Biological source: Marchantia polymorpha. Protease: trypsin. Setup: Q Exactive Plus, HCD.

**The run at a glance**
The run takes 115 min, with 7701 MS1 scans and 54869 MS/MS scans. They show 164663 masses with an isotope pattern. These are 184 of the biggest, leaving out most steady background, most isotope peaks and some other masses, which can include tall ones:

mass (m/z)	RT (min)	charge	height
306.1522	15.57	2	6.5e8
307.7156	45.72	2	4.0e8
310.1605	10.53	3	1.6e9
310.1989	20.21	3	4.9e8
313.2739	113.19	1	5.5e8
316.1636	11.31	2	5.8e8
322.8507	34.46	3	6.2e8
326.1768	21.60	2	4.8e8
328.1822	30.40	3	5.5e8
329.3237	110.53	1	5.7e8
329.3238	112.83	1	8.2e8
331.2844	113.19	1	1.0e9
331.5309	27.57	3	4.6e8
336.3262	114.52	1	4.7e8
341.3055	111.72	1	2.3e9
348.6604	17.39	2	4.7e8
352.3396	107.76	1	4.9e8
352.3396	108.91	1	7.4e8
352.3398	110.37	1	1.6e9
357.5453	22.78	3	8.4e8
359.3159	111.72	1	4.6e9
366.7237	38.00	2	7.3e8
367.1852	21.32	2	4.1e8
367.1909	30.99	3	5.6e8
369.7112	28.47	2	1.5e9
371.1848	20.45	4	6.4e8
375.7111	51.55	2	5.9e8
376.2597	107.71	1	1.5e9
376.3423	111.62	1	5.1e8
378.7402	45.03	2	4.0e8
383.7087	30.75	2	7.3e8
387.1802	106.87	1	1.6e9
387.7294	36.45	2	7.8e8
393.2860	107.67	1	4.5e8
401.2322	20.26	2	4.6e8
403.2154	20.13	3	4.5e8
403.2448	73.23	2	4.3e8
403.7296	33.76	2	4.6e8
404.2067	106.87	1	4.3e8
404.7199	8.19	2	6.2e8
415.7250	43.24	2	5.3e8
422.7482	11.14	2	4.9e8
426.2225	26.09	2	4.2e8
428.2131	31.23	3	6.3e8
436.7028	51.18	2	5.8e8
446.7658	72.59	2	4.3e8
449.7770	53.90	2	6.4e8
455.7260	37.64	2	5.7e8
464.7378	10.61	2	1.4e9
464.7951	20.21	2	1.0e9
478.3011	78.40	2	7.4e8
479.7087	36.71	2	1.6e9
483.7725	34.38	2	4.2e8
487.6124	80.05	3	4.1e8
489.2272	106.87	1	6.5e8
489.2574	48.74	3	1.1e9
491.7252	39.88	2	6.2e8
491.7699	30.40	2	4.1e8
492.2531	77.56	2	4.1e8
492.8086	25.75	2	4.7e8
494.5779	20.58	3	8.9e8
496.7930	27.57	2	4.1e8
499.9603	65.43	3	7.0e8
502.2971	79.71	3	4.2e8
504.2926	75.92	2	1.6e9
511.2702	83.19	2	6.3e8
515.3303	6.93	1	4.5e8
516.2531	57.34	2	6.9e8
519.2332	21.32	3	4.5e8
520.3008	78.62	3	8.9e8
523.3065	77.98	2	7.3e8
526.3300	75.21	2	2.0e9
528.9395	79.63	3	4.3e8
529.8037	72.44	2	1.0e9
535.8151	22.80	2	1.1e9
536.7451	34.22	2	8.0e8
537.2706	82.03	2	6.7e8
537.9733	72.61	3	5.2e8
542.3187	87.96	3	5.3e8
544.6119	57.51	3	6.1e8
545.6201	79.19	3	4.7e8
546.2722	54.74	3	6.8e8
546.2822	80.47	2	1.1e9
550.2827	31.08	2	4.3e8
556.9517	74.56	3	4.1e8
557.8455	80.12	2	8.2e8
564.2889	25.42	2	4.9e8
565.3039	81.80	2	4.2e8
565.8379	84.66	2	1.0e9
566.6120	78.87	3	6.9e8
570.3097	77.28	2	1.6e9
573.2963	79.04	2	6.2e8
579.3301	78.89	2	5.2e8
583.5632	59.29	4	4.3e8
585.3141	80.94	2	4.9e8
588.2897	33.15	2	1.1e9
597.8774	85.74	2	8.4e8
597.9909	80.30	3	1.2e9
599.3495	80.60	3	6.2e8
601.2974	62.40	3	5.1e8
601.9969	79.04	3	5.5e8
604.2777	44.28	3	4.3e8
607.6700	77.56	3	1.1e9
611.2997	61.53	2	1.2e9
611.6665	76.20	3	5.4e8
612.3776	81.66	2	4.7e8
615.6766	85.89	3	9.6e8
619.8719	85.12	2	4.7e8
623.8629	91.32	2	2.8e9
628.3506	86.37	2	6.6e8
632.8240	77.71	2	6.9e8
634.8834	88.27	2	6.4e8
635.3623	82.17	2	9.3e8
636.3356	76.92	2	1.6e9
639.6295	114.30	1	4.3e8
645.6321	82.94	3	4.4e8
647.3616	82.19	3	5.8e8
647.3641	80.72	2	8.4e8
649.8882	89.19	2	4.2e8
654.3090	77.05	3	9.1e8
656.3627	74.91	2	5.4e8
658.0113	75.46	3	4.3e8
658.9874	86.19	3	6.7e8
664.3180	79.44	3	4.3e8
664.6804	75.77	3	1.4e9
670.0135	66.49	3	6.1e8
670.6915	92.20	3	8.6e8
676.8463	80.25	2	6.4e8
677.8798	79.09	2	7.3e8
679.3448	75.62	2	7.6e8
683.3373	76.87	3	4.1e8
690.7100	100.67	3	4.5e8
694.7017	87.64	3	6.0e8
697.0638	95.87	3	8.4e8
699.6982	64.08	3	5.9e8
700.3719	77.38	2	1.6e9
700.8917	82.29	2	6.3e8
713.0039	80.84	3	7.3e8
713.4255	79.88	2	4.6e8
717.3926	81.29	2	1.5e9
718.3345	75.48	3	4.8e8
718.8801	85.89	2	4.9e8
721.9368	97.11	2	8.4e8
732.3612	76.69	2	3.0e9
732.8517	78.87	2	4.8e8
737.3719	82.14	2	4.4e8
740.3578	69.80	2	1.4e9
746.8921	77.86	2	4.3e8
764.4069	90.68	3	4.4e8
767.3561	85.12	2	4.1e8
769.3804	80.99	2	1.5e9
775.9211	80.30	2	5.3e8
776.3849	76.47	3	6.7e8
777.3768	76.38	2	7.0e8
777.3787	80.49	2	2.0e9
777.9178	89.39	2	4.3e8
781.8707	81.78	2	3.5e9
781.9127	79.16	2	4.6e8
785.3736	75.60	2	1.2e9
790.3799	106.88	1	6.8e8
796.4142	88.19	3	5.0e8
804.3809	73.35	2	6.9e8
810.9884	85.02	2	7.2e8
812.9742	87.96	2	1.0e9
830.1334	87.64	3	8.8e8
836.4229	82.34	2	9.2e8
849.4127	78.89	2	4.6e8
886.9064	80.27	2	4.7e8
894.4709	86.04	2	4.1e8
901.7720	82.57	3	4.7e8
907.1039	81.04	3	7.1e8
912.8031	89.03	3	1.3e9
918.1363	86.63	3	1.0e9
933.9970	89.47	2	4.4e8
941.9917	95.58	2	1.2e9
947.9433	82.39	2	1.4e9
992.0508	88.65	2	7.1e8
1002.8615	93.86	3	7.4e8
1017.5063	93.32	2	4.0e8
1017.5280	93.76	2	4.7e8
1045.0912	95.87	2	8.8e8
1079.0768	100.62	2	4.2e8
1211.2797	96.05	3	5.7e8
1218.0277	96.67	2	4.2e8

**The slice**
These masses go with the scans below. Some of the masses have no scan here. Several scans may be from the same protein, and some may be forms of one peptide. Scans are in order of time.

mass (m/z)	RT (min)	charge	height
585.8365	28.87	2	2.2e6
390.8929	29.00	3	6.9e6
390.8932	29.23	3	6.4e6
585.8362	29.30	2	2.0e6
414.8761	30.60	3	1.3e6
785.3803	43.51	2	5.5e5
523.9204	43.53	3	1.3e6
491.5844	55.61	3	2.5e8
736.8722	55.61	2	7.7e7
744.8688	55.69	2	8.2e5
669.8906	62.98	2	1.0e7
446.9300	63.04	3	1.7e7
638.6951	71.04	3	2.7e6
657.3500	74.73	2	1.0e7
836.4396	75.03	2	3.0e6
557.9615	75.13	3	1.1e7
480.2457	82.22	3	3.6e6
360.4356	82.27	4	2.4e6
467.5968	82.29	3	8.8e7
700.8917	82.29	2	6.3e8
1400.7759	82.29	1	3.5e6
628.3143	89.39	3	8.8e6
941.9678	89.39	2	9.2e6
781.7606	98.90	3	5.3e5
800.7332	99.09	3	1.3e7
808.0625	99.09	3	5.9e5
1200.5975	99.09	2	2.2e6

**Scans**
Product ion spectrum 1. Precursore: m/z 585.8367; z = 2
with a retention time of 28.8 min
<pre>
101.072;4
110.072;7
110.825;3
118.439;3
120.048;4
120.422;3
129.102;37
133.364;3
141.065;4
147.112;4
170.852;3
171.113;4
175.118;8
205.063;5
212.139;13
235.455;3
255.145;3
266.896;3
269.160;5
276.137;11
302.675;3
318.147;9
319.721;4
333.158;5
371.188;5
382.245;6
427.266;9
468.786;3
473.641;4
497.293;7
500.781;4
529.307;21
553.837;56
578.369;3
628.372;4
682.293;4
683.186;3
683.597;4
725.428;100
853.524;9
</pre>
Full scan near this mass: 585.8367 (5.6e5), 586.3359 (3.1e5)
Peak labels: 725.428 is y7, 553.837 is prec-CH4SO^2, 529.307 is y5, 276.137 is int. M[Oxidation]K, 318.147 is b3, 853.524 is y8, 427.266 is y8^2, 175.118 is y1, 382.245 is b4-CH4SO, 333.158 is int. GM[Oxidation]K, 205.063 is int. GM[Oxidation], 500.781 is y9^2, 171.113 is b2, 628.372 is y6, 468.786 is y9-CH4SO^2
Candidate peptides:
* LGM[Oxidation]KPVPGVTR	very high
From: NAC-A/B domain-containing protein (AXG93_1406s1270, A0A176W222)

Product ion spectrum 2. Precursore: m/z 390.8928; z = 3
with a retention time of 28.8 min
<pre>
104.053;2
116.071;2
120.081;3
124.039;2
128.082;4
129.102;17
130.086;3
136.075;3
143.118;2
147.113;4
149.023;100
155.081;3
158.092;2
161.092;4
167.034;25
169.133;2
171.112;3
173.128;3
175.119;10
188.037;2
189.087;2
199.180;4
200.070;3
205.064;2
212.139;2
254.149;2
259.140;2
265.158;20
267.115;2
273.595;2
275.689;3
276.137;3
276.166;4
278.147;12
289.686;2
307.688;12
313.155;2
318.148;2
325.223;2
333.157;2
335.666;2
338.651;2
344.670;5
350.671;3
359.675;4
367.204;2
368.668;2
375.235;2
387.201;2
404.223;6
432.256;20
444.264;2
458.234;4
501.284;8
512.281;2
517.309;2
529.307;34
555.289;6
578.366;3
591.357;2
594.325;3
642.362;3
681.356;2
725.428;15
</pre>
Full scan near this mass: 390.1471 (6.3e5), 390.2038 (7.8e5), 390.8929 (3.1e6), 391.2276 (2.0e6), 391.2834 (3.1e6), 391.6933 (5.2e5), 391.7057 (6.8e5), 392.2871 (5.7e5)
Same neutral mass as scan 1, at another charge and at about the same time. Shared peaks include scan 1's b2, b3, y1, y5 and y7.
Peak labels: 529.307 is y5, 265.158 is y5^2, 432.256 is y4, 725.428 is y7, 175.119 is y1, 276.166 is y2, 171.112 is b2, 642.362 is b6, 578.366 is b6-CH4SO, 158.092 is y1-NH3, 333.157 is int. GM[Oxidation]K, 318.148 is b3, 375.235 is y3, 143.118 is a2, 512.281 is y5-NH3, 259.140 is y2-NH3, 325.223 is int. KPV, 104.053 is imm M, 254.149 is b3-CH4SO
Candidate peptides:
* LGM[Oxidation]KPVPGVTR	very high
From: NAC-A/B domain-containing protein (AXG93_1406s1270, A0A176W222)

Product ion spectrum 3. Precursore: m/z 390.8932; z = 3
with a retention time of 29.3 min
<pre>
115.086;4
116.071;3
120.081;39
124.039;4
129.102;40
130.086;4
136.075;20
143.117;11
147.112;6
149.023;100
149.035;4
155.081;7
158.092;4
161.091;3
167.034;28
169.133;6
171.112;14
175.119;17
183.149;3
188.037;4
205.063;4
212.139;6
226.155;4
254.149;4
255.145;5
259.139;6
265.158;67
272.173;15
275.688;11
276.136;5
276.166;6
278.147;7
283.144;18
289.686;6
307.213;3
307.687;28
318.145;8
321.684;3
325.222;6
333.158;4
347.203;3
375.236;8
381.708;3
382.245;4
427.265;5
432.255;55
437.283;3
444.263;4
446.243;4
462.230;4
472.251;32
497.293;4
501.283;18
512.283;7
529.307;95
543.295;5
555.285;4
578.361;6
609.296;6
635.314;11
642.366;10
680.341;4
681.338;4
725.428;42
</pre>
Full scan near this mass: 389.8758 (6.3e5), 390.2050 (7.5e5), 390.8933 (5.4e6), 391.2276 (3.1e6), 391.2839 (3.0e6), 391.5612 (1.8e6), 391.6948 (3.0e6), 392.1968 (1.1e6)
Same neutral mass as scan 1, in a different charge state. Shared peaks include that scan's b2, b3, y1, y5, y7 and y8^2.
Peak labels: 529.307 is y5, 265.158 is y5^2, 432.255 is y4, 725.428 is y7, 175.119 is y1, 171.112 is b2, 143.117 is a2, 642.366 is b6, 375.236 is y3, 318.145 is b3, 155.081 is int. PG, 512.283 is y5-NH3, 259.139 is y2-NH3, 578.361 is b6-CH4SO, 276.166 is y2, 325.222 is int. KPV, 427.265 is y8^2, 276.136 is int. M[Oxidation]K, 543.295 is b5, 446.243 is b4, 158.092 is y1-NH3, 254.149 is b3-CH4SO, 333.158 is int. GM[Oxidation]K, 205.063 is int. GM[Oxidation], 226.155 is int. KP, 382.245 is b4-CH4SO, 321.684 is b6^2
Candidate peptides:
* LGM[Oxidation]KPVPGVTR	very high
From: NAC-A/B domain-containing protein (AXG93_1406s1270, A0A176W222)

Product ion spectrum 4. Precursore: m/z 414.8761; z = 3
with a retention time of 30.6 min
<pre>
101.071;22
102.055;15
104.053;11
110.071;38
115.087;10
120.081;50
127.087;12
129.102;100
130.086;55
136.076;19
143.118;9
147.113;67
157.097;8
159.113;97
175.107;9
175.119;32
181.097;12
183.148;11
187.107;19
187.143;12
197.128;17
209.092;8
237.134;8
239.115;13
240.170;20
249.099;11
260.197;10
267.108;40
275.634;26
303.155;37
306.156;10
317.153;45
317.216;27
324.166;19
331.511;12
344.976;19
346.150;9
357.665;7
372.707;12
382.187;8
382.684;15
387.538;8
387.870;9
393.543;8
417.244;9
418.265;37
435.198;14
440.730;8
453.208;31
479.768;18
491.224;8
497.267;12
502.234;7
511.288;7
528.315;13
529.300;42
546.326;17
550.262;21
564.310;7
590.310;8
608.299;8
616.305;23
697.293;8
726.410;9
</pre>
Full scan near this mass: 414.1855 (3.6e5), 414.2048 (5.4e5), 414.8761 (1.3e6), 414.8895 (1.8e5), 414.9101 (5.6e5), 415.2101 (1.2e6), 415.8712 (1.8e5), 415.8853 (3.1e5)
Peak labels: 129.102 is y1-H2O, 159.113 is y3^2, 147.113 is y1, 130.086 is y1-NH3, 529.300 is y5-NH3, 267.108 is int. HE, 110.071 is imm H, 418.265 is y4, 453.208 is b4, 317.216 is y3, 275.634 is b5^2, 101.071 is imm Q, 550.262 is b5, 187.107 is b2, 324.166 is b3, 546.326 is y5, 102.055 is imm E, 435.198 is b4-H2O, 528.315 is y5-H2O, 239.115 is int. HE-CO, 249.099 is int. HE-H2O, 104.053 is imm M, 260.197 is y2, 306.156 is b3-H2O, 726.410 is y7-CH4SO, 237.134 is int. VH, 393.543 is prec-CH4SO^3, 697.293 is b6
Candidate peptides:
* SVHEPM[Oxidation]QTGLK	very high
From: ATP synthase subunit alpha, mitochondrial (ATPA, P26854)

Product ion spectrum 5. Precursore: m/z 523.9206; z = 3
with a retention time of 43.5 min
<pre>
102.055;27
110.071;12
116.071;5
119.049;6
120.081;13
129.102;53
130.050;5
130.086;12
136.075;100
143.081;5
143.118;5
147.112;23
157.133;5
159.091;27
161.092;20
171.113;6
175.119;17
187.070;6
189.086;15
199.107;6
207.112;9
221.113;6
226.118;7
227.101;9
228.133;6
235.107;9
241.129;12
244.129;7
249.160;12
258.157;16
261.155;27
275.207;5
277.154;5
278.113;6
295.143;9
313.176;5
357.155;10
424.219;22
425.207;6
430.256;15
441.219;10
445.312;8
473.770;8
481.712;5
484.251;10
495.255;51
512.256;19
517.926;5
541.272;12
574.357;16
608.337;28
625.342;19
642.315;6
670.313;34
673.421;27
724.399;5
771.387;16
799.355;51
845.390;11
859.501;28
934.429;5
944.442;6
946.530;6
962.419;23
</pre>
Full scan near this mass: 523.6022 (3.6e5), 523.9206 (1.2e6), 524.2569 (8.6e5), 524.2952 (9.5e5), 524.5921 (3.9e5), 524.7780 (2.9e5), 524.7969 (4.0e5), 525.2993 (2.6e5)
Peak labels: 136.075 is imm Y, 129.102 is y1-H2O, 799.355 is b7, 495.255 is y4, 670.313 is b6, 608.337 is y5, 261.155 is y2, 102.055 is imm E, 962.419 is b8, 147.112 is y1, 424.219 is y3, 258.157 is b2, 541.272 is b5, 241.129 is b2-NH3, 249.160 is int. YL-CO, 130.086 is y1-NH3, 484.251 is b4, 227.101 is int. PE, 235.107 is int. AY, 207.112 is int. AY-CO, 244.129 is y2-NH3, 642.315 is a6, 199.107 is int. PE-CO, 278.113 is int. YN, 187.070 is int. EG, 934.429 is a8, 277.154 is int. YL, 481.712 is b8^2
Candidate peptides:
* TRPEGEEYLAYNK	very high
From: DSBA-like thioredoxin domain-containing protein (AXG93_2139s1230, A0A176WK32)
Probable co-eluting peptide: KLDEETEVLAHER (3+), giving 175.119 is y1, 441.219 is y3, 512.256 is y4, 625.342 is y5, 845.390 is b7

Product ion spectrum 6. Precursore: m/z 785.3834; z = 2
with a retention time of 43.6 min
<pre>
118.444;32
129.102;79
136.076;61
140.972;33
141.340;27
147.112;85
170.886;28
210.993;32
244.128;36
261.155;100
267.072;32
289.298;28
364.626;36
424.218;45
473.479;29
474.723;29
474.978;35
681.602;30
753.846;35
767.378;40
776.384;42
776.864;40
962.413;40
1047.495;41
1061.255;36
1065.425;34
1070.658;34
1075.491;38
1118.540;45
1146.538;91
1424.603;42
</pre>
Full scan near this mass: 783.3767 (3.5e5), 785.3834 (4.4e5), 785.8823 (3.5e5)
The same neutral mass as scan 5, in a different charge state and at about the same time. Shared peaks include that scan's b8, y1, y2 and y3.
Peak labels: 261.155 is y2, 1146.538 is b10, 147.112 is y1, 129.102 is y1-H2O, 136.076 is imm Y, 1118.540 is a10, 424.218 is y3, 776.864 is prec-NH3^2, 962.413 is b8, 244.128 is y2-NH3
Candidate peptides:
* TRPEGEEYLAYNK	high
From: DSBA-like thioredoxin domain-containing protein (AXG93_2139s1230, A0A176WK32)

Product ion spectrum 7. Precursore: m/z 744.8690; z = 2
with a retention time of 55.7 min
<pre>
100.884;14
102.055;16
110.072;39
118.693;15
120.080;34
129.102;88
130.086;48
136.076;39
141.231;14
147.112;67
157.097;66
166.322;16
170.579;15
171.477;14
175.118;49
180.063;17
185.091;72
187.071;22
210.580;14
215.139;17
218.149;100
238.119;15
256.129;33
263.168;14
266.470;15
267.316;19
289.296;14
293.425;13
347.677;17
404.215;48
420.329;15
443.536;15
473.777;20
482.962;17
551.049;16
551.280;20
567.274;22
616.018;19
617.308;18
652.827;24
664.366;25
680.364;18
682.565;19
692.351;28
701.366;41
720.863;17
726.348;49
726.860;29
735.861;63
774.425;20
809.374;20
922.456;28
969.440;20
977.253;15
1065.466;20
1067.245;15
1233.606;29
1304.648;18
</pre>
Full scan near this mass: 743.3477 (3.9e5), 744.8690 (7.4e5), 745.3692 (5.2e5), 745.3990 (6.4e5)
Peak labels: -
Candidate peptides: unassigned

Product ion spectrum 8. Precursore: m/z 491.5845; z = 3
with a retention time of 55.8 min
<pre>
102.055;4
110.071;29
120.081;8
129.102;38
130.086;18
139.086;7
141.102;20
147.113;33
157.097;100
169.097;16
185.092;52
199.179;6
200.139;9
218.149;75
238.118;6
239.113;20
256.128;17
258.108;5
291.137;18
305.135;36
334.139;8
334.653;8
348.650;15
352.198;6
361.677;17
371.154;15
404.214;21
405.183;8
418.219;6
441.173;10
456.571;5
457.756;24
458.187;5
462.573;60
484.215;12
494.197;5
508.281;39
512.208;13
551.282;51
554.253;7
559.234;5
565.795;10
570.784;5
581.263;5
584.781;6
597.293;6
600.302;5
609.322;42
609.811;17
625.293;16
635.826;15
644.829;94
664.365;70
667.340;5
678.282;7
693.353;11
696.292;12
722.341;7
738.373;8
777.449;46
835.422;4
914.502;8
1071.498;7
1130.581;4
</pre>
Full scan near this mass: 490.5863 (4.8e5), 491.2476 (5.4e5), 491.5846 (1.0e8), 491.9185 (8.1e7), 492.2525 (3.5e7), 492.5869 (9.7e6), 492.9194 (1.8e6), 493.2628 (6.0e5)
Peak labels: 157.097 is a2, 644.829 is y12^2, 218.149 is y2, 664.365 is y6, 462.573 is y13^3, 185.092 is b2, 551.282 is y5, 777.449 is y7, 508.281 is y9^2, 129.102 is y1-H2O, 147.113 is y1, 110.071 is imm H, 457.756 is y8^2, 404.214 is y4, 239.113 is int. TH, 141.102 is int. PA-CO, 130.086 is y1-NH3, 256.128 is b3, 169.097 is int. PA, 635.826 is y12-H2O^2, 371.154 is int. PASD, 348.650 is b7^2, 696.292 is b7, 693.353 is y13^2, 441.173 is int. SDTH, 565.795 is y10^2, 200.139 is y2-H2O, 334.139 is int. FGE, 914.502 is y8, 120.081 is imm F, 678.282 is b7-H2O, 352.198 is int. THI, 238.118 is b3-H2O, 458.187 is b5, 559.234 is b6, 600.302 is y11-H2O^2, 258.108 is int. GEA, 102.055 is imm E, 1130.581 is y10
Candidate peptides:
* SPASDTHIIFGEAK	very high
From: NAC-A/B domain-containing protein (AXG93_1406s1270, A0A176W222)

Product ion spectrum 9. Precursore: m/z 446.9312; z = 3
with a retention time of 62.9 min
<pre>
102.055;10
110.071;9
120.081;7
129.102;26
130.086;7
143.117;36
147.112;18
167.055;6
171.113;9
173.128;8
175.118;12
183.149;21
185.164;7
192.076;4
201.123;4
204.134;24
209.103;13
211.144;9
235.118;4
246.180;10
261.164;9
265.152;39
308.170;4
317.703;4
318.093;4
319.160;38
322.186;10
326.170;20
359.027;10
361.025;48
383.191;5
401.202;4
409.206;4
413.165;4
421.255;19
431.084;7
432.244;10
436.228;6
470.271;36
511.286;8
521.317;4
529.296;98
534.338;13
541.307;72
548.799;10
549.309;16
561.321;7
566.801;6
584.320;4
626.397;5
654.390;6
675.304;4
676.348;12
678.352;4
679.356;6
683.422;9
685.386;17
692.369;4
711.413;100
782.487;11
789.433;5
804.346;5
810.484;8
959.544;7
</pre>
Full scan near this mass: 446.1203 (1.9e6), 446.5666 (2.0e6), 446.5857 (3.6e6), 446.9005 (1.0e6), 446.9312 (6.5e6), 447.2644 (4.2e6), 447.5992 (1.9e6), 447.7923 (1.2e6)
Peak labels: 711.413 is b7, 529.296 is y5, 541.307 is b5, 265.152 is y5^2, 319.160 is y3, 143.117 is int. LG-CO, 470.271 is b4, 129.102 is y1-H2O, 204.134 is y2, 183.149 is int. PI-CO, 326.170 is int. PID, 147.112 is y1, 685.386 is y7, 782.487 is a8, 432.244 is y4, 683.422 is a7, 171.113 is int. LG, 211.144 is int. PI, 511.286 is y5-H2O, 810.484 is b8, 130.086 is y1-NH3, 120.081 is b2-NH3^2, 654.390 is b6, 383.191 is int. PIDG, 626.397 is a6
Candidate peptides:
* RVVDALGVPIDGK	very high
From: ATP synthase subunit alpha, mitochondrial (ATPA, P26854)

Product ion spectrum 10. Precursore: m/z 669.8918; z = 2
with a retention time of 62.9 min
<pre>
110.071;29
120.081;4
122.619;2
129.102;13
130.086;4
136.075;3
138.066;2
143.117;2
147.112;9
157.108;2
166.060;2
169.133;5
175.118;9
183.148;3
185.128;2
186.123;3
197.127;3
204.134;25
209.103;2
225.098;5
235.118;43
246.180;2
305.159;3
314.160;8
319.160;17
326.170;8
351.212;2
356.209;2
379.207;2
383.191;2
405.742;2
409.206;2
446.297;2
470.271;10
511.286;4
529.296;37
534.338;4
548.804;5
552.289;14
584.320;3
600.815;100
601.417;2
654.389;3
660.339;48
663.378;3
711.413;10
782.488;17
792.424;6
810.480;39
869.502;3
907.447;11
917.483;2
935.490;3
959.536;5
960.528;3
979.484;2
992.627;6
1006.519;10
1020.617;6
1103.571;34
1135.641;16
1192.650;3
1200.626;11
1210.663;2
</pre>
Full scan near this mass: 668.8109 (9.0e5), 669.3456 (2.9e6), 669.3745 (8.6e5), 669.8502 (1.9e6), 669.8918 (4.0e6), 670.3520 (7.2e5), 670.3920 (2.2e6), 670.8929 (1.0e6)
Same neutral mass as scan 9, at another charge and at about the same time. The peaks in common include scan 9's b4, b6, b7, b8, y1, y2, y3 and y5.
Peak labels: 810.480 is b8, 529.296 is y5, 204.134 is y2, 319.160 is y3, 782.488 is a8, 1135.641 is b11, 129.102 is y1-H2O, 470.271 is b4, 711.413 is b7, 147.112 is y1, 326.170 is int. PID, 992.627 is a10, 1020.617 is b10, 511.286 is y5-H2O, 130.086 is y1-NH3, 869.502 is y9, 186.123 is y2-H2O, 654.389 is b6, 383.191 is int. PIDG, 356.209 is b7^2, 405.742 is b8^2
Candidate peptides:
* RVVDALGVPIDGK	very high
From: ATP synthase subunit alpha, mitochondrial (ATPA, P26854)

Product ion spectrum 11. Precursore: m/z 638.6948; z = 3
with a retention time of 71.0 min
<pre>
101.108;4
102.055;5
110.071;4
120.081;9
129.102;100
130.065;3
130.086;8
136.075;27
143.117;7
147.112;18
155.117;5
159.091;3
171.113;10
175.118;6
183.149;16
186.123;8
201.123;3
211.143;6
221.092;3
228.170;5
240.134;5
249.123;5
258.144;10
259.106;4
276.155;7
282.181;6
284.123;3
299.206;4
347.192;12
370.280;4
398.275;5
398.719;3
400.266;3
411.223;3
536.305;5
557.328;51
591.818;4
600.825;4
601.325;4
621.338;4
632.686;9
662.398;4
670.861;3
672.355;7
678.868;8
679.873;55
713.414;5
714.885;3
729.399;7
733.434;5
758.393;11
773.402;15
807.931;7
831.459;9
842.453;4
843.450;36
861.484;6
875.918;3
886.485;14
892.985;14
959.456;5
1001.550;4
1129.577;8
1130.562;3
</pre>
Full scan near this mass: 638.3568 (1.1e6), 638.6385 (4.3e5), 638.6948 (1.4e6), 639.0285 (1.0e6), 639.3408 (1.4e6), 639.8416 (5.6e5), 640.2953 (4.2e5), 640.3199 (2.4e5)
Peak labels: 129.102 is y1-H2O, 557.328 is y5, 843.450 is y16^2, 147.112 is y1, 773.402 is y7, 892.985 is y17^2, 886.485 is y8, 347.192 is y3, 758.393 is y14^2, 171.113 is int. VA, 258.144 is y2-H2O, 632.686 is prec-NH3^3, 186.123 is int. GK, 678.868 is b13^2, 130.086 is y1-NH3, 276.155 is y2, 807.931 is y15^2, 143.117 is int. VA-CO, 672.355 is y6, 282.181 is b3-NH3, 211.143 is b2-NH3, 228.170 is b2, 713.414 is b7, 536.305 is y10^2, 102.055 is imm E, 398.275 is b4, 842.453 is b8, 601.325 is y11^2 isotope, 600.825 is y11^2, 101.108 is a1, 370.280 is a4, 591.818 is y11-H2O^2, 299.206 is b3, 411.223 is int. PLAE, 714.885 is y13^2, 201.123 is int. SL
Candidate peptides:
* KVAVSLDEGKLTDPLAEK picked at isotope +1	very high
From: Uncharacterized protein (AXG93_2960s1180, A0A176W8K1)

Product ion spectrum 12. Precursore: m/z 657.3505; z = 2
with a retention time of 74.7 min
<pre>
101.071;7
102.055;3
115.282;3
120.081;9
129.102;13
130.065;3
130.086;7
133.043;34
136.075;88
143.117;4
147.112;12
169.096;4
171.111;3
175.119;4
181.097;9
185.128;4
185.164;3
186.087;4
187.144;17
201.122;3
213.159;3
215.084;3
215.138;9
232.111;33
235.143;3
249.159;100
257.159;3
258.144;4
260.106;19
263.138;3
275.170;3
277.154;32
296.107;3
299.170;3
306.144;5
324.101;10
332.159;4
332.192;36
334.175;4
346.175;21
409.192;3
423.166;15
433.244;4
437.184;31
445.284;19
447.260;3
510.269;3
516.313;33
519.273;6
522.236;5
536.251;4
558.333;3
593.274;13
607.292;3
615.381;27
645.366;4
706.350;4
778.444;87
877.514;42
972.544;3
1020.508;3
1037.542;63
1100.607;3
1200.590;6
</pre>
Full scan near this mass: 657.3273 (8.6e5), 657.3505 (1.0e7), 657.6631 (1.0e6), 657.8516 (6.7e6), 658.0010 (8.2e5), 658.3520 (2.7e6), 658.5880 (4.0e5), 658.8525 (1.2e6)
Peak labels: 249.159 is a2, 136.075 is imm Y, 778.444 is y7, 1037.542 is y9, 877.514 is y8, 332.192 is y3, 133.043 is imm C(cam), 232.111 is int. C[Carbamidomethyl]V-CO, 516.313 is y5, 277.154 is b2, 437.184 is b3, 615.381 is y6, 260.106 is int. C[Carbamidomethyl]V, 423.166 is int. YC[Carbamidomethyl]V, 129.102 is y1-H2O, 147.112 is y1, 324.101 is int. YC[Carbamidomethyl], 130.086 is y1-NH3, 101.071 is imm Q, 519.273 is y9^2, 522.236 is int. C[Carbamidomethyl]VYV, 334.175 is int. YVA, 536.251 is b4, 186.087 is int. GQ, 258.144 is y2-NH3, 433.244 is int. VYVA, 143.117 is int. VA-CO, 185.128 is int. AI, 171.111 is int. VA, 275.170 is y2, 296.107 is int. YC[Carbamidomethyl]-CO, 1020.508 is y9-NH3, 447.260 is int. YVAI, 235.143 is int. VY-CO, 257.159 is y2-H2O, 299.170 is int. IGQ, 263.138 is int. VY, 409.192 is a3
Candidate peptides:
* LYC[Carbamidomethyl]VYVAIGQK	very high
From: ATP synthase subunit alpha, mitochondrial (ATPA, P26854)

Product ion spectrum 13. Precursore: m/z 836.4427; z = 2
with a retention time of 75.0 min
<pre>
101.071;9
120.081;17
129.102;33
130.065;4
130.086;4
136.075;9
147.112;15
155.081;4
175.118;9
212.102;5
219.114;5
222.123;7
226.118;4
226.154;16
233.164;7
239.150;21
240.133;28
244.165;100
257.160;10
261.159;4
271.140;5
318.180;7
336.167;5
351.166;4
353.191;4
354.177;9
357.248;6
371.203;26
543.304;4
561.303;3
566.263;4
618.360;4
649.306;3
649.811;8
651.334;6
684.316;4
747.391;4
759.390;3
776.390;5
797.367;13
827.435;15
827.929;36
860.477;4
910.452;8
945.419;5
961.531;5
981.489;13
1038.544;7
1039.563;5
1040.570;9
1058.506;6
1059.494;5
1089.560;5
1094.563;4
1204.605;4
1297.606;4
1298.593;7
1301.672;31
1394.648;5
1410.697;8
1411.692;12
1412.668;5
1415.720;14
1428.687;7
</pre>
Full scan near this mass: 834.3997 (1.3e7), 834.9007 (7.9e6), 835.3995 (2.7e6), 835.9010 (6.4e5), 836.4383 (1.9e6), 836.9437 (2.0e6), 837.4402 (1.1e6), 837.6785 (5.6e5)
Peak labels: 244.165 is y2, 827.929 is prec-NH3^2, 129.102 is y1-H2O, 1301.672 is y11, 240.133 is b2-NH3, 371.203 is b3, 239.150 is b2-H2O, 120.081 is imm F, 226.154 is y2-H2O, 827.435 is prec-H2O^2, 147.112 is y1, 1415.720 is y12, 1411.692 is b12-NH3, 257.160 is b2, 354.177 is b3-NH3, 101.071 is a1, 1410.697 is b12-H2O, 649.811 is b11-NH3^2, 1428.687 is b12, 1298.593 is b11-NH3, 233.164 is int. FI-CO, 357.248 is y3, 651.334 is y11^2, 212.102 is int. NP, 961.531 is y8, 130.086 is y1-NH3, 618.360 is y5, 353.191 is b3-H2O, 261.159 is int. FI, 684.316 is int. PDQTLE, 1297.606 is b11-H2O, 1204.605 is y10, 860.477 is y7, 566.263 is b5-NH3, 747.391 is y6, 649.306 is b11-H2O^2
Candidate peptides:
* QKNPDQTLENFIPK	very high
From: Uncharacterized protein (AXG93_2960s1180, A0A176W8K1)

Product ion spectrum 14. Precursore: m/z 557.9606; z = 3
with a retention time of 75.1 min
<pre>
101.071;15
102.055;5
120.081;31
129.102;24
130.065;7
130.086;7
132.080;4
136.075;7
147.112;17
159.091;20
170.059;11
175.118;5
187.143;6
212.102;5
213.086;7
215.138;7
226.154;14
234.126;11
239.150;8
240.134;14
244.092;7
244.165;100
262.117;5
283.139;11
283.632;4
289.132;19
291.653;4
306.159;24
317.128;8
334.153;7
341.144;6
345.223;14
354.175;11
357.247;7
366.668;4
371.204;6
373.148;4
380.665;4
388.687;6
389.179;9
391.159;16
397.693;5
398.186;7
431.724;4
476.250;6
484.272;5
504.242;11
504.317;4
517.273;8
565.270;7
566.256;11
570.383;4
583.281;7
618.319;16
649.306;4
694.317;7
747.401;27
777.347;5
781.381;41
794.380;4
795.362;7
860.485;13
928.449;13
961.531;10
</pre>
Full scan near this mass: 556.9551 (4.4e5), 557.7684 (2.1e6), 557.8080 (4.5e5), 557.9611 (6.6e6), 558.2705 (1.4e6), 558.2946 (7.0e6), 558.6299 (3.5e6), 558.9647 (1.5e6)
Same neutral mass as scan 13, in a different charge state and at about the same time. Recurring here: that scan's b3, y1, y2, y3, y6, y7 and y8.
Peak labels: 244.165 is y2, 120.081 is b2-H2O^2, 747.401 is y6, 129.102 is y1-H2O, 147.112 is y1, 391.159 is int. ENF, 101.071 is a1, 226.154 is y2-H2O, 240.134 is b2-NH3, 860.485 is y7, 566.256 is b5-NH3, 283.139 is b5-H2O^2, 504.242 is int. LENF, 354.175 is b3-NH3, 961.531 is y8, 239.150 is b2-H2O, 583.281 is b5, 213.086 is int. PD, 694.317 is b6-NH3, 795.362 is b7-NH3, 398.186 is b7-NH3^2, 130.086 is y1-NH3, 565.270 is b5-H2O, 244.092 is int. DQ, 357.247 is y3, 215.138 is int. TL, 187.143 is int. TL-CO, 371.204 is b3, 341.144 is int. PDQ, 102.055 is imm E, 212.102 is int. NP, 397.693 is b7-H2O^2, 262.117 is int. NF, 504.317 is y4, 373.148 is int. ENF-H2O, 649.306 is b11-H2O^2, 794.380 is b7-H2O, 283.632 is b5-NH3^2
Candidate peptides:
* QKNPDQTLENFIPK	very high
From: Uncharacterized protein (AXG93_2960s1180, A0A176W8K1)

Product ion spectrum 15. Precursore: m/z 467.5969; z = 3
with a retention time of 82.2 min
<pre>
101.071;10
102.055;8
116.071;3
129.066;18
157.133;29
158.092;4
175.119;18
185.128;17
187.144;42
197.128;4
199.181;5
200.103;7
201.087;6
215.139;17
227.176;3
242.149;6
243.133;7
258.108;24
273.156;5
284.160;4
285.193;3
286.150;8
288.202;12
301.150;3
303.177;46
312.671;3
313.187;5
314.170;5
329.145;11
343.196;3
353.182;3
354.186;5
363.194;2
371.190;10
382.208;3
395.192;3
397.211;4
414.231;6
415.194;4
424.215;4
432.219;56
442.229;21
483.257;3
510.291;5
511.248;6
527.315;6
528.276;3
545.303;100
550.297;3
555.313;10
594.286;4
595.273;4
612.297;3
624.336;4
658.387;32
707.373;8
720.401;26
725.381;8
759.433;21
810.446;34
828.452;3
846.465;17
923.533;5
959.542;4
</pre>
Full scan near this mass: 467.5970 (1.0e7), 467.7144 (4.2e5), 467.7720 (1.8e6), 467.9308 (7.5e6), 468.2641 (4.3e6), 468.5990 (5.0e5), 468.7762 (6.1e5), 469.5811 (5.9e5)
Peak labels: 545.303 is y4, 432.219 is y3, 303.177 is y2, 187.144 is int. TL-CO, 658.387 is y5, 157.133 is a2, 258.108 is int. EQ, 442.229 is b5, 759.433 is y6, 175.119 is y1, 129.066 is int. AG, 185.128 is b2, 215.139 is int. TL, 846.465 is y7, 329.145 is int. AGAE, 371.190 is int. LEQ, 101.071 is imm Q, 555.313 is b6, 286.150 is y2-NH3, 725.381 is b8-H2O, 102.055 is imm E, 243.133 is int. EL, 200.103 is int. AGA, 201.087 is int. AE, 414.231 is a5, 242.149 is b3, 527.315 is a6, 313.187 is b4, 199.181 is int. LL-CO, 314.170 is int. AEL, 273.156 is y4^2, 959.542 is y8, 424.215 is b5-H2O, 158.092 is y1-NH3, 624.336 is b7-H2O, 415.194 is y3-NH3, 197.128 is int. TL-H2O, 227.176 is int. LL, 528.276 is y4-NH3, 828.452 is y7-H2O, 353.182 is int. LEQ-H2O, 285.193 is a4
Candidate peptides:
* LAGAELSTLLEQR	very high
From: ATP synthase subunit alpha, mitochondrial (ATPA, P26854)

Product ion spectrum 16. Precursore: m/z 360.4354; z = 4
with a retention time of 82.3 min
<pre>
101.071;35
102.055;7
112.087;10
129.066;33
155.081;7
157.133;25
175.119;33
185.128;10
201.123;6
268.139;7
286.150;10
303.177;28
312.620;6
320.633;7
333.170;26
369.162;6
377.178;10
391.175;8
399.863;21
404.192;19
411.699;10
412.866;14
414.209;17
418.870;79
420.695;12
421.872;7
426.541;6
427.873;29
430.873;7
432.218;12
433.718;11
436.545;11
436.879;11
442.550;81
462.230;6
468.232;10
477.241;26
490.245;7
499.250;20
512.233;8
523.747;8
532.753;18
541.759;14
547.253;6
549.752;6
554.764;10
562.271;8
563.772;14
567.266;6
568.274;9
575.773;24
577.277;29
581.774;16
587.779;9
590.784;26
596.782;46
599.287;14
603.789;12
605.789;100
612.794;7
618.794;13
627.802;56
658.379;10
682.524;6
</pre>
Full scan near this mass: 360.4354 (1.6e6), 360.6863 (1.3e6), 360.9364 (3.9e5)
Relative to scan 15, this peptide measures about 37.94 Da heavier. Recurring here: that scan's b2, y1, y2, y3 and y5.
Peak labels: 627.802 is y11^2, 101.071 is imm Q, 175.119 is y1, 303.177 is y2, 157.133 is a2, 414.209 is y3-H2O, 563.772 is y9^2, 599.287 is y10^2, 618.794 is y11-H2O^2, 432.218 is y3, 112.087 is imm R-NH3, 286.150 is y2-NH3, 658.379 is y5, 554.764 is y9-H2O^2, 185.128 is b2, 102.055 is imm E
Candidate peptides:
* LAGAELSTLLEQR and a calcium ion in place of two protons (+37.947 Da), position not fixed by the fragments	high
From: ATP synthase subunit alpha, mitochondrial (ATPA, P26854)

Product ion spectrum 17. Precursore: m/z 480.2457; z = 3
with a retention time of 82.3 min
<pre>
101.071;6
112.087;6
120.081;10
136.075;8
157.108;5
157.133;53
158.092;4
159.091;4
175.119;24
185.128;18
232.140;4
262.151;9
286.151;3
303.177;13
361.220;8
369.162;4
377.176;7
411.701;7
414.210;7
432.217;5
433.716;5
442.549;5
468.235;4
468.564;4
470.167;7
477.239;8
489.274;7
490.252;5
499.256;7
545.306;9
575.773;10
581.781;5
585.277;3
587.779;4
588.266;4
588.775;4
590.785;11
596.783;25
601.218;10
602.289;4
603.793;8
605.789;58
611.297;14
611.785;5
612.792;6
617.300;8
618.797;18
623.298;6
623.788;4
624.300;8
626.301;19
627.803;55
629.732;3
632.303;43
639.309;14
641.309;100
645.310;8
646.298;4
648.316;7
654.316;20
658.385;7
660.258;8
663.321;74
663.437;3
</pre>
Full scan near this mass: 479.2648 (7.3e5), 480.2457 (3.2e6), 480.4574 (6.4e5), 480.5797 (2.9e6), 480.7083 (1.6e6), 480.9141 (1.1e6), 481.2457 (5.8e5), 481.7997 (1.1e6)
The same neutral mass as scan 16, in a different charge state and at about the same time. The peaks in common include scan 16's b2, y1, y2, y3, y5 and y11^2.
Peak labels: 663.321 is y12^2, 627.803 is y11^2, 157.133 is a2, 175.119 is y1, 654.316 is y12-H2O^2, 185.128 is b2, 618.797 is y11-H2O^2, 303.177 is y2, 545.306 is y4, 414.210 is y3-H2O, 658.385 is y5, 101.071 is imm Q, 112.087 is imm R-NH3, 442.549 is y12^3, 432.217 is y3, 157.108 is y1-H2O, 158.092 is y1-NH3, 286.151 is y2-NH3
Candidate peptides:
* LAGAELSTLLEQR with a calcium ion in place of two protons (+37.947 Da) (unlocalised)	high
From: ATP synthase subunit alpha, mitochondrial (ATPA, P26854)

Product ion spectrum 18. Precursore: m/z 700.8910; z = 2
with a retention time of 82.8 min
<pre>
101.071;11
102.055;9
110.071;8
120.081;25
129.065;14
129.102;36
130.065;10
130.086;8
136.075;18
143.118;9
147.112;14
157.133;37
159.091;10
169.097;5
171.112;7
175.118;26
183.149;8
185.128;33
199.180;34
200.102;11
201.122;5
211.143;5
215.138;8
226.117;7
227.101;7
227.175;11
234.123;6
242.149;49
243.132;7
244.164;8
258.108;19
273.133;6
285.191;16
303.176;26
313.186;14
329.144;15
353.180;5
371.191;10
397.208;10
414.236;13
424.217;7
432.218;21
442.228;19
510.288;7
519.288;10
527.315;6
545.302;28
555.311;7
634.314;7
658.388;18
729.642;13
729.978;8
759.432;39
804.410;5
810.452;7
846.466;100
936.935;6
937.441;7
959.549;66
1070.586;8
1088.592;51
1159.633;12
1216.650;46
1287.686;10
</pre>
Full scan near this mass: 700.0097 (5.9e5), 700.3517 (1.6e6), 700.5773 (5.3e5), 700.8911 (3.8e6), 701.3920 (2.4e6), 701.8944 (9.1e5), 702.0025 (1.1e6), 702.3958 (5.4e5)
Same neutral mass as scan 15, at another charge. Shared peaks include scan 15's y1, y2, y3, y4, y5, y6, y7 and y8.
Peak labels: 846.466 is y7, 959.549 is y8, 1088.592 is y9, 242.149 is b3, 1216.650 is y11, 759.432 is y6, 157.133 is a2, 199.180 is int. LL-CO, 185.128 is b2, 545.302 is y4, 303.176 is y2, 175.118 is y1, 432.218 is y3, 258.108 is int. EQ, 442.228 is b5, 658.388 is y5, 285.191 is a4, 329.144 is int. AGAE, 129.065 is int. AG, 313.186 is b4, 414.236 is a5, 1159.633 is y10, 200.102 is int. AGA, 227.175 is int. LL, 101.071 is imm Q, 1287.686 is y12, 371.191 is int. LEQ, 102.055 is imm E, 215.138 is int. TL, 1070.586 is y9-H2O, 555.311 is b6, 243.132 is int. EL, 424.217 is b5-H2O, 527.315 is a6, 201.122 is int. LS, 353.180 is int. LEQ-H2O
Candidate peptides:
* LAGAELSTLLEQR	very high
From: ATP synthase subunit alpha, mitochondrial (ATPA, P26854)

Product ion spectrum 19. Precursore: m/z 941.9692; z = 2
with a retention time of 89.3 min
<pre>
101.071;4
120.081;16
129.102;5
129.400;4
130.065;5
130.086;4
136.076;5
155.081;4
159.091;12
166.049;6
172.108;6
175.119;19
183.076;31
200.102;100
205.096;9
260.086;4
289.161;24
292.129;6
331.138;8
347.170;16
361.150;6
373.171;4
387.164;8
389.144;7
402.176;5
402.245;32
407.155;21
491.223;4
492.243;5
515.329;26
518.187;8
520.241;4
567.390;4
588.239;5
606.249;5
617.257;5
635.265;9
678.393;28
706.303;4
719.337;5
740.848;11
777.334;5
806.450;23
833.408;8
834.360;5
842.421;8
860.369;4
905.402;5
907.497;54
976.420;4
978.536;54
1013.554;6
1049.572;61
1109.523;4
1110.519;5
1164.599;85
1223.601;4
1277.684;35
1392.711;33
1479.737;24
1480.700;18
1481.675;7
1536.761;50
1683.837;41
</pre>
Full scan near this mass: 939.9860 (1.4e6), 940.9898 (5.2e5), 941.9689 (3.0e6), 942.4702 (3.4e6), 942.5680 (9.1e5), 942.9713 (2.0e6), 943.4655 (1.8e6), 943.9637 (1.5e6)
Peak labels: 200.102 is b2, 1164.599 is y10, 1049.572 is y9, 978.536 is y8, 907.497 is y7, 1536.761 is y14, 1683.837 is y15, 1277.684 is y11, 1392.711 is y12, 402.245 is y3, 183.076 is b2-NH3, 678.393 is y5, 515.329 is y4, 1479.737 is y13, 289.161 is y2, 806.450 is y6, 407.155 is int. FGSD, 175.119 is y1, 347.170 is b3, 120.081 is imm F, 205.096 is int. FG, 833.408 is y15-H2O^2, 387.164 is b4-NH3, 842.421 is y15^2, 1481.675 is b14, 172.108 is a2, 292.129 is int. QY, 606.249 is b6, 588.239 is b6-H2O, 834.360 is b8, 719.337 is b7, 136.076 is imm Y, 905.402 is b9, 260.086 is int. GSD, 373.171 is int. GSDL, 101.071 is imm Q, 491.223 is b5
Candidate peptides:
* AQFGSDLDAATQYLLNR	very high
From: ATP synthase subunit alpha, mitochondrial (ATPA, P26854)

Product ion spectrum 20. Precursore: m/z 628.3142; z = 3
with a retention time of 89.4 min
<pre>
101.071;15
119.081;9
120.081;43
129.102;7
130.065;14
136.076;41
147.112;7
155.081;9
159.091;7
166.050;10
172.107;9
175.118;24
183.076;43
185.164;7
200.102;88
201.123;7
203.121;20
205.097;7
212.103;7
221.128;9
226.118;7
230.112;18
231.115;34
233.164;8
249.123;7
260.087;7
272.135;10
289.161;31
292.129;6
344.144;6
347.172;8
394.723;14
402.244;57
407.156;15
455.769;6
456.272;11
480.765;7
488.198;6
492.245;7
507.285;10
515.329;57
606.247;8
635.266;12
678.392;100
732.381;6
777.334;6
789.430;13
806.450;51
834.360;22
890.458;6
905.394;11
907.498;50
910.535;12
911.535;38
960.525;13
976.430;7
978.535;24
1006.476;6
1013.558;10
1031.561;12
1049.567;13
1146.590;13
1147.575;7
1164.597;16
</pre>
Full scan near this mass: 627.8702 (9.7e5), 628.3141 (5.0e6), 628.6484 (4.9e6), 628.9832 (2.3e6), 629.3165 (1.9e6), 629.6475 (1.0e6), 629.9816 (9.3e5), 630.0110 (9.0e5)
The same neutral mass as scan 19, in a different charge state and at about the same time. Shared peaks include scan 19's y3, y4, y5, y6, y7, y8, y9 and y10.
Peak labels: 678.392 is y5, 200.102 is b2, 402.244 is y3, 515.329 is y4, 806.450 is y6, 907.498 is y7, 120.081 is imm F, 183.076 is b2-NH3, 136.076 is imm Y, 289.161 is y2, 175.118 is y1, 978.535 is y8, 834.360 is b8, 230.112 is int. TQ, 1164.597 is y10, 101.071 is imm Q, 407.156 is int. FGSD, 960.525 is y8-H2O, 1049.567 is y9, 1146.590 is y10-H2O, 789.430 is y6-NH3, 1031.561 is y9-H2O, 905.394 is b9, 272.135 is y2-NH3, 172.107 is a2, 347.172 is b3, 606.247 is b6, 976.430 is b10, 260.087 is int. GSD, 205.097 is int. FG, 212.103 is int. TQ-H2O, 1147.575 is y10-NH3, 480.765 is y8-H2O^2, 344.144 is int. DLD, 292.129 is int. QY
Candidate peptides:
* AQFGSDLDAATQYLLNR	very high
From: ATP synthase subunit alpha, mitochondrial (ATPA, P26854)

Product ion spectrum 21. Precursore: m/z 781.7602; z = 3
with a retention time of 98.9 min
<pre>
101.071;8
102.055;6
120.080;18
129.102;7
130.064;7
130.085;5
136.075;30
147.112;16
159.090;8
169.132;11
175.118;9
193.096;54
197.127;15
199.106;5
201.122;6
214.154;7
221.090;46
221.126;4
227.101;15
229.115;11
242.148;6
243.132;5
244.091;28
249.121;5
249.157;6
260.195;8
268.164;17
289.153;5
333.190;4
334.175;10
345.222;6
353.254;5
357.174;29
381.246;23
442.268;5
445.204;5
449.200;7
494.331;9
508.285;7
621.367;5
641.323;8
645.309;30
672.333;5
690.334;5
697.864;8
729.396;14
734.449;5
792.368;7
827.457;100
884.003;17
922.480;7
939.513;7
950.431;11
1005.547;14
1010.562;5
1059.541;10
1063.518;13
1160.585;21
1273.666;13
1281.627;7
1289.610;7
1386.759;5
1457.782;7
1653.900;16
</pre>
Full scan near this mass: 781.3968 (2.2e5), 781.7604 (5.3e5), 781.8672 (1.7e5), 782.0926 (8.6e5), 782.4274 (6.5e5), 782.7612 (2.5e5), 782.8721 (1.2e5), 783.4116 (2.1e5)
Peak labels: 827.457 is y14^2, 193.096 is a2, 221.090 is b2, 136.075 is imm Y, 357.174 is int. LDQ, 244.091 is int. DQ, 381.246 is int. IPVA, 1160.585 is y9, 884.003 is y15^2, 268.164 is int. PVA, 147.112 is y1, 1653.900 is y14, 197.127 is int. PV, 729.396 is y12^2, 1005.547 is y17^2, 1273.666 is y10, 229.115 is int. LD, 169.132 is int. PV-CO, 334.175 is b3, 1059.541 is y8, 494.331 is int. PVALI, 260.195 is y2, 101.071 is imm Q, 939.513 is y16-NH3^2, 1457.782 is y12, 129.102 is y1-H2O, 214.154 is int. QI-CO, 449.200 is b4, 922.480 is y7, 201.122 is int. LD-CO, 102.055 is imm E, 242.148 is int. QI, 690.334 is b6, 130.085 is y1-NH3, 1386.759 is y11, 672.333 is b6-H2O, 243.132 is int. EL
Candidate peptides:
* GYLDQIPVALITHYEQELLK	very high
From: ATP synthase subunit alpha, mitochondrial (ATPA, P26854)
Probable co-eluting peptide: LADAITESESSEVFELLYGLR (3+), giving 175.118 is y1, 345.222 is y3, 508.285 is y4, 621.367 is y5, 734.449 is y6, 1010.562 is y8

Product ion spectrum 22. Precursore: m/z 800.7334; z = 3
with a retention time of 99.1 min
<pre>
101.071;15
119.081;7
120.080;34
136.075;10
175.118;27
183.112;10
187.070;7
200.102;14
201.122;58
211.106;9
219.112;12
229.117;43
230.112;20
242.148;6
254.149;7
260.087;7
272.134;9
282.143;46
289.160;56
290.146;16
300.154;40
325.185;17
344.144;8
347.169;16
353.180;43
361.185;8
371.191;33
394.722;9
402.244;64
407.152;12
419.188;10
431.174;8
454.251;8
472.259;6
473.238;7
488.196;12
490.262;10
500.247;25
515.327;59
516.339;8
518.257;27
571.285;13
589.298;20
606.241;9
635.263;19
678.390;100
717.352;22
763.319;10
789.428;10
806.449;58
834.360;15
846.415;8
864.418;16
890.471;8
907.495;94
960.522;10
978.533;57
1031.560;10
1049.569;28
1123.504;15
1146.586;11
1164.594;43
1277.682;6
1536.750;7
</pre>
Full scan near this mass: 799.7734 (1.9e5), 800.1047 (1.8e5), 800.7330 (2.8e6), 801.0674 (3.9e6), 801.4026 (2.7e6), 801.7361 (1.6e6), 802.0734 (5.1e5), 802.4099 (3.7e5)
Compared with scan 19, this peptide measures about 517.25 Da heavier. The peaks in common include scan 19's y5, y6, y7, y8, y9, y10, y11 and y14. Shifted by that mass: that scan's b2 to 717.352 (b7 here), b3 to 864.418 (b8 here), b6 to 1123.504 (b11 here).
Peak labels: 678.390 is y5, 907.495 is y7, 402.244 is y3, 515.327 is y4, 201.122 is a2, 806.449 is y6, 978.533 is y8, 289.160 is y2, 282.143 is b3-H2O, 1164.594 is y10, 353.180 is b4-H2O, 229.117 is b2, 300.154 is b3, 120.080 is imm F, 371.191 is b4, 1049.569 is y9, 175.118 is y1, 518.257 is b5, 500.247 is b5-H2O, 717.352 is b7, 589.298 is b6, 230.112 is int. TQ, 347.169 is int. FAQ, 864.418 is b8, 290.146 is int. AAF, 1123.504 is b11, 101.071 is imm Q, 200.102 is int. AQ, 571.285 is b6-H2O, 219.112 is int. AF, 407.152 is int. FGSD, 1146.586 is y10-H2O, 136.075 is imm Y, 490.262 is a5, 1031.560 is y9-H2O, 960.522 is y8-H2O, 789.428 is y6-NH3, 272.134 is y2-NH3, 211.106 is b2-H2O, 431.174 is int. SDLD, 344.144 is int. DLD, 890.471 is y7-NH3, 846.415 is b8-H2O, 361.185 is int. AAFA, 454.251 is y7^2, 260.087 is int. GSD, 1536.750 is y14, 187.070 is int. DA, 1277.682 is y11, 242.148 is int. VAA
Candidate peptides:
* EVAAFAQFGSDLDAATQYLLNR	very high
From: ATP synthase subunit alpha, mitochondrial (ATPA, P26854)

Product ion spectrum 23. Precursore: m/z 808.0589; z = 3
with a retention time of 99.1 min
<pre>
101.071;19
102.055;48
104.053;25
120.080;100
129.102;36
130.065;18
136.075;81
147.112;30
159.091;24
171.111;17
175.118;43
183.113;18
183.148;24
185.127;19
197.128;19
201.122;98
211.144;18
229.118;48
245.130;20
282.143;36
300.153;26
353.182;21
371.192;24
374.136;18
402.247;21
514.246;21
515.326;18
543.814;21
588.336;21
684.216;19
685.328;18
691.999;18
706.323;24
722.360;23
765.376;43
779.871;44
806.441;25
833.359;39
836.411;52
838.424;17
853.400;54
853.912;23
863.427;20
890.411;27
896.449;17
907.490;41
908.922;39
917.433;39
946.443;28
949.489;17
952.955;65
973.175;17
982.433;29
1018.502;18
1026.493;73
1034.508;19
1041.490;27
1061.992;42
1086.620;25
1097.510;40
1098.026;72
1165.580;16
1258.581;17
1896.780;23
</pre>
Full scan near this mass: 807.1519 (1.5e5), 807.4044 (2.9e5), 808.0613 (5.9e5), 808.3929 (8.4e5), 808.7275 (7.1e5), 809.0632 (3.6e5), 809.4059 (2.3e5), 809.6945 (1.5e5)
Relative to scan 22, this peptide measures about 21.98 Da heavier. Shared peaks include scan 22's b2, b3, b4, y1, y3, y4, y6 and y7.
Peak labels: 120.080 is imm F, 201.122 is a2, 136.075 is imm Y, 1026.493 is y18^2, 952.955 is y17^2, 853.400 is y15^2, 102.055 is a1, 229.118 is b2, 779.871 is y14^2, 175.118 is y1, 1061.992 is y19^2, 907.490 is y7, 1097.510 is y20^2, 908.922 is y16-NH3^2, 917.433 is y16^2, 282.143 is b3-H2O, 300.153 is b3, 806.441 is y6, 371.192 is b4, 402.247 is y3, 353.182 is b4-H2O, 101.071 is imm Q, 515.326 is y4, 171.111 is int. VA, 1258.581 is b12
Candidate peptides:
* EVAAFAQFGSDLDAATQYLLNR, carrying a sodium ion in place of a proton (+21.982 Da) at an undetermined site	high
From: ATP synthase subunit alpha, mitochondrial (ATPA, P26854)

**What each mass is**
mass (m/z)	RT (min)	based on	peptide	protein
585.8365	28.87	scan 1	LGM[Oxidation]KPVPGVTR	NAC-A/B domain-containing protein (A0A176W222)
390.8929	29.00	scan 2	LGM[Oxidation]KPVPGVTR	NAC-A/B domain-containing protein (A0A176W222)
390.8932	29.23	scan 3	LGM[Oxidation]KPVPGVTR	NAC-A/B domain-containing protein (A0A176W222)
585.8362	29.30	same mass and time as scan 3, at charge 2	LGM[Oxidation]KPVPGVTR	NAC-A/B domain-containing protein (A0A176W222)
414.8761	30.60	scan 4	SVHEPM[Oxidation]QTGLK	ATPA
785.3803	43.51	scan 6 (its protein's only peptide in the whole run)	TRPEGEEYLAYNK	DSBA-like thioredoxin domain-containing protein (A0A176WK32) (rests on one peptide)
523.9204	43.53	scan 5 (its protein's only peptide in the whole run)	TRPEGEEYLAYNK	DSBA-like thioredoxin domain-containing protein (A0A176WK32) (rests on one peptide)
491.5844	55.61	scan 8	SPASDTHIIFGEAK	NAC-A/B domain-containing protein (A0A176W222)
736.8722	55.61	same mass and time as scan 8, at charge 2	SPASDTHIIFGEAK	NAC-A/B domain-containing protein (A0A176W222)
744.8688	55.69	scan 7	unknown	-
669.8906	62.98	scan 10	RVVDALGVPIDGK	ATPA
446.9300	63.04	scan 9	RVVDALGVPIDGK	ATPA
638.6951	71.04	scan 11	KVAVSLDEGKLTDPLAEK picked at isotope +1	Uncharacterized protein (A0A176W8K1)
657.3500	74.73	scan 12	LYC[Carbamidomethyl]VYVAIGQK	ATPA
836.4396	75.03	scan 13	QKNPDQTLENFIPK	Uncharacterized protein (A0A176W8K1)
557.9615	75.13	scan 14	QKNPDQTLENFIPK	Uncharacterized protein (A0A176W8K1)
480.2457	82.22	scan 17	LAGAELSTLLEQR + a calcium ion in place of two protons (+37.947 Da) (site open)	ATPA
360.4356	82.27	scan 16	LAGAELSTLLEQR with a calcium ion in place of two protons (+37.947 Da) (unlocalised)	ATPA
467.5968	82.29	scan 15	LAGAELSTLLEQR	ATPA
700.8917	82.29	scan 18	LAGAELSTLLEQR	ATPA
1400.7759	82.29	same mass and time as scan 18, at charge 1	LAGAELSTLLEQR	ATPA
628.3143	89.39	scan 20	AQFGSDLDAATQYLLNR	ATPA
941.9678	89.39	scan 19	AQFGSDLDAATQYLLNR	ATPA
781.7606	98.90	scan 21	GYLDQIPVALITHYEQELLK	ATPA
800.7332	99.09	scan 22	EVAAFAQFGSDLDAATQYLLNR	ATPA
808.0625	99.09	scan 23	EVAAFAQFGSDLDAATQYLLNR, carrying a sodium ion in place of a proton (+21.982 Da) at an undetermined site	ATPA
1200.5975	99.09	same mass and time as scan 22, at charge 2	EVAAFAQFGSDLDAATQYLLNR	ATPA

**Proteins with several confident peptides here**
- Scans 1, 2, 3 and 8: 2 peptides of NAC-A/B domain-containing protein (AXG93_1406s1270, A0A176W222). These scans cover residues 73-83 and 104-117 of its 205 residues.
- Scans 4, 9, 10, 12, 15, 16, 17, 18, 19, 20, 21, 22 and 23: 7 peptides of ATP synthase subunit alpha, mitochondrial (ATPA, P26854). These scans cover residues 4-16, 107-119, 142-152, 201-211, 401-422 and 453-472 of its 513 residues.
- Scans 11, 13 and 14: 2 peptides of Uncharacterized protein (AXG93_2960s1180, A0A176W8K1). These scans cover residues 150-167 and 189-202 of its 305 residues.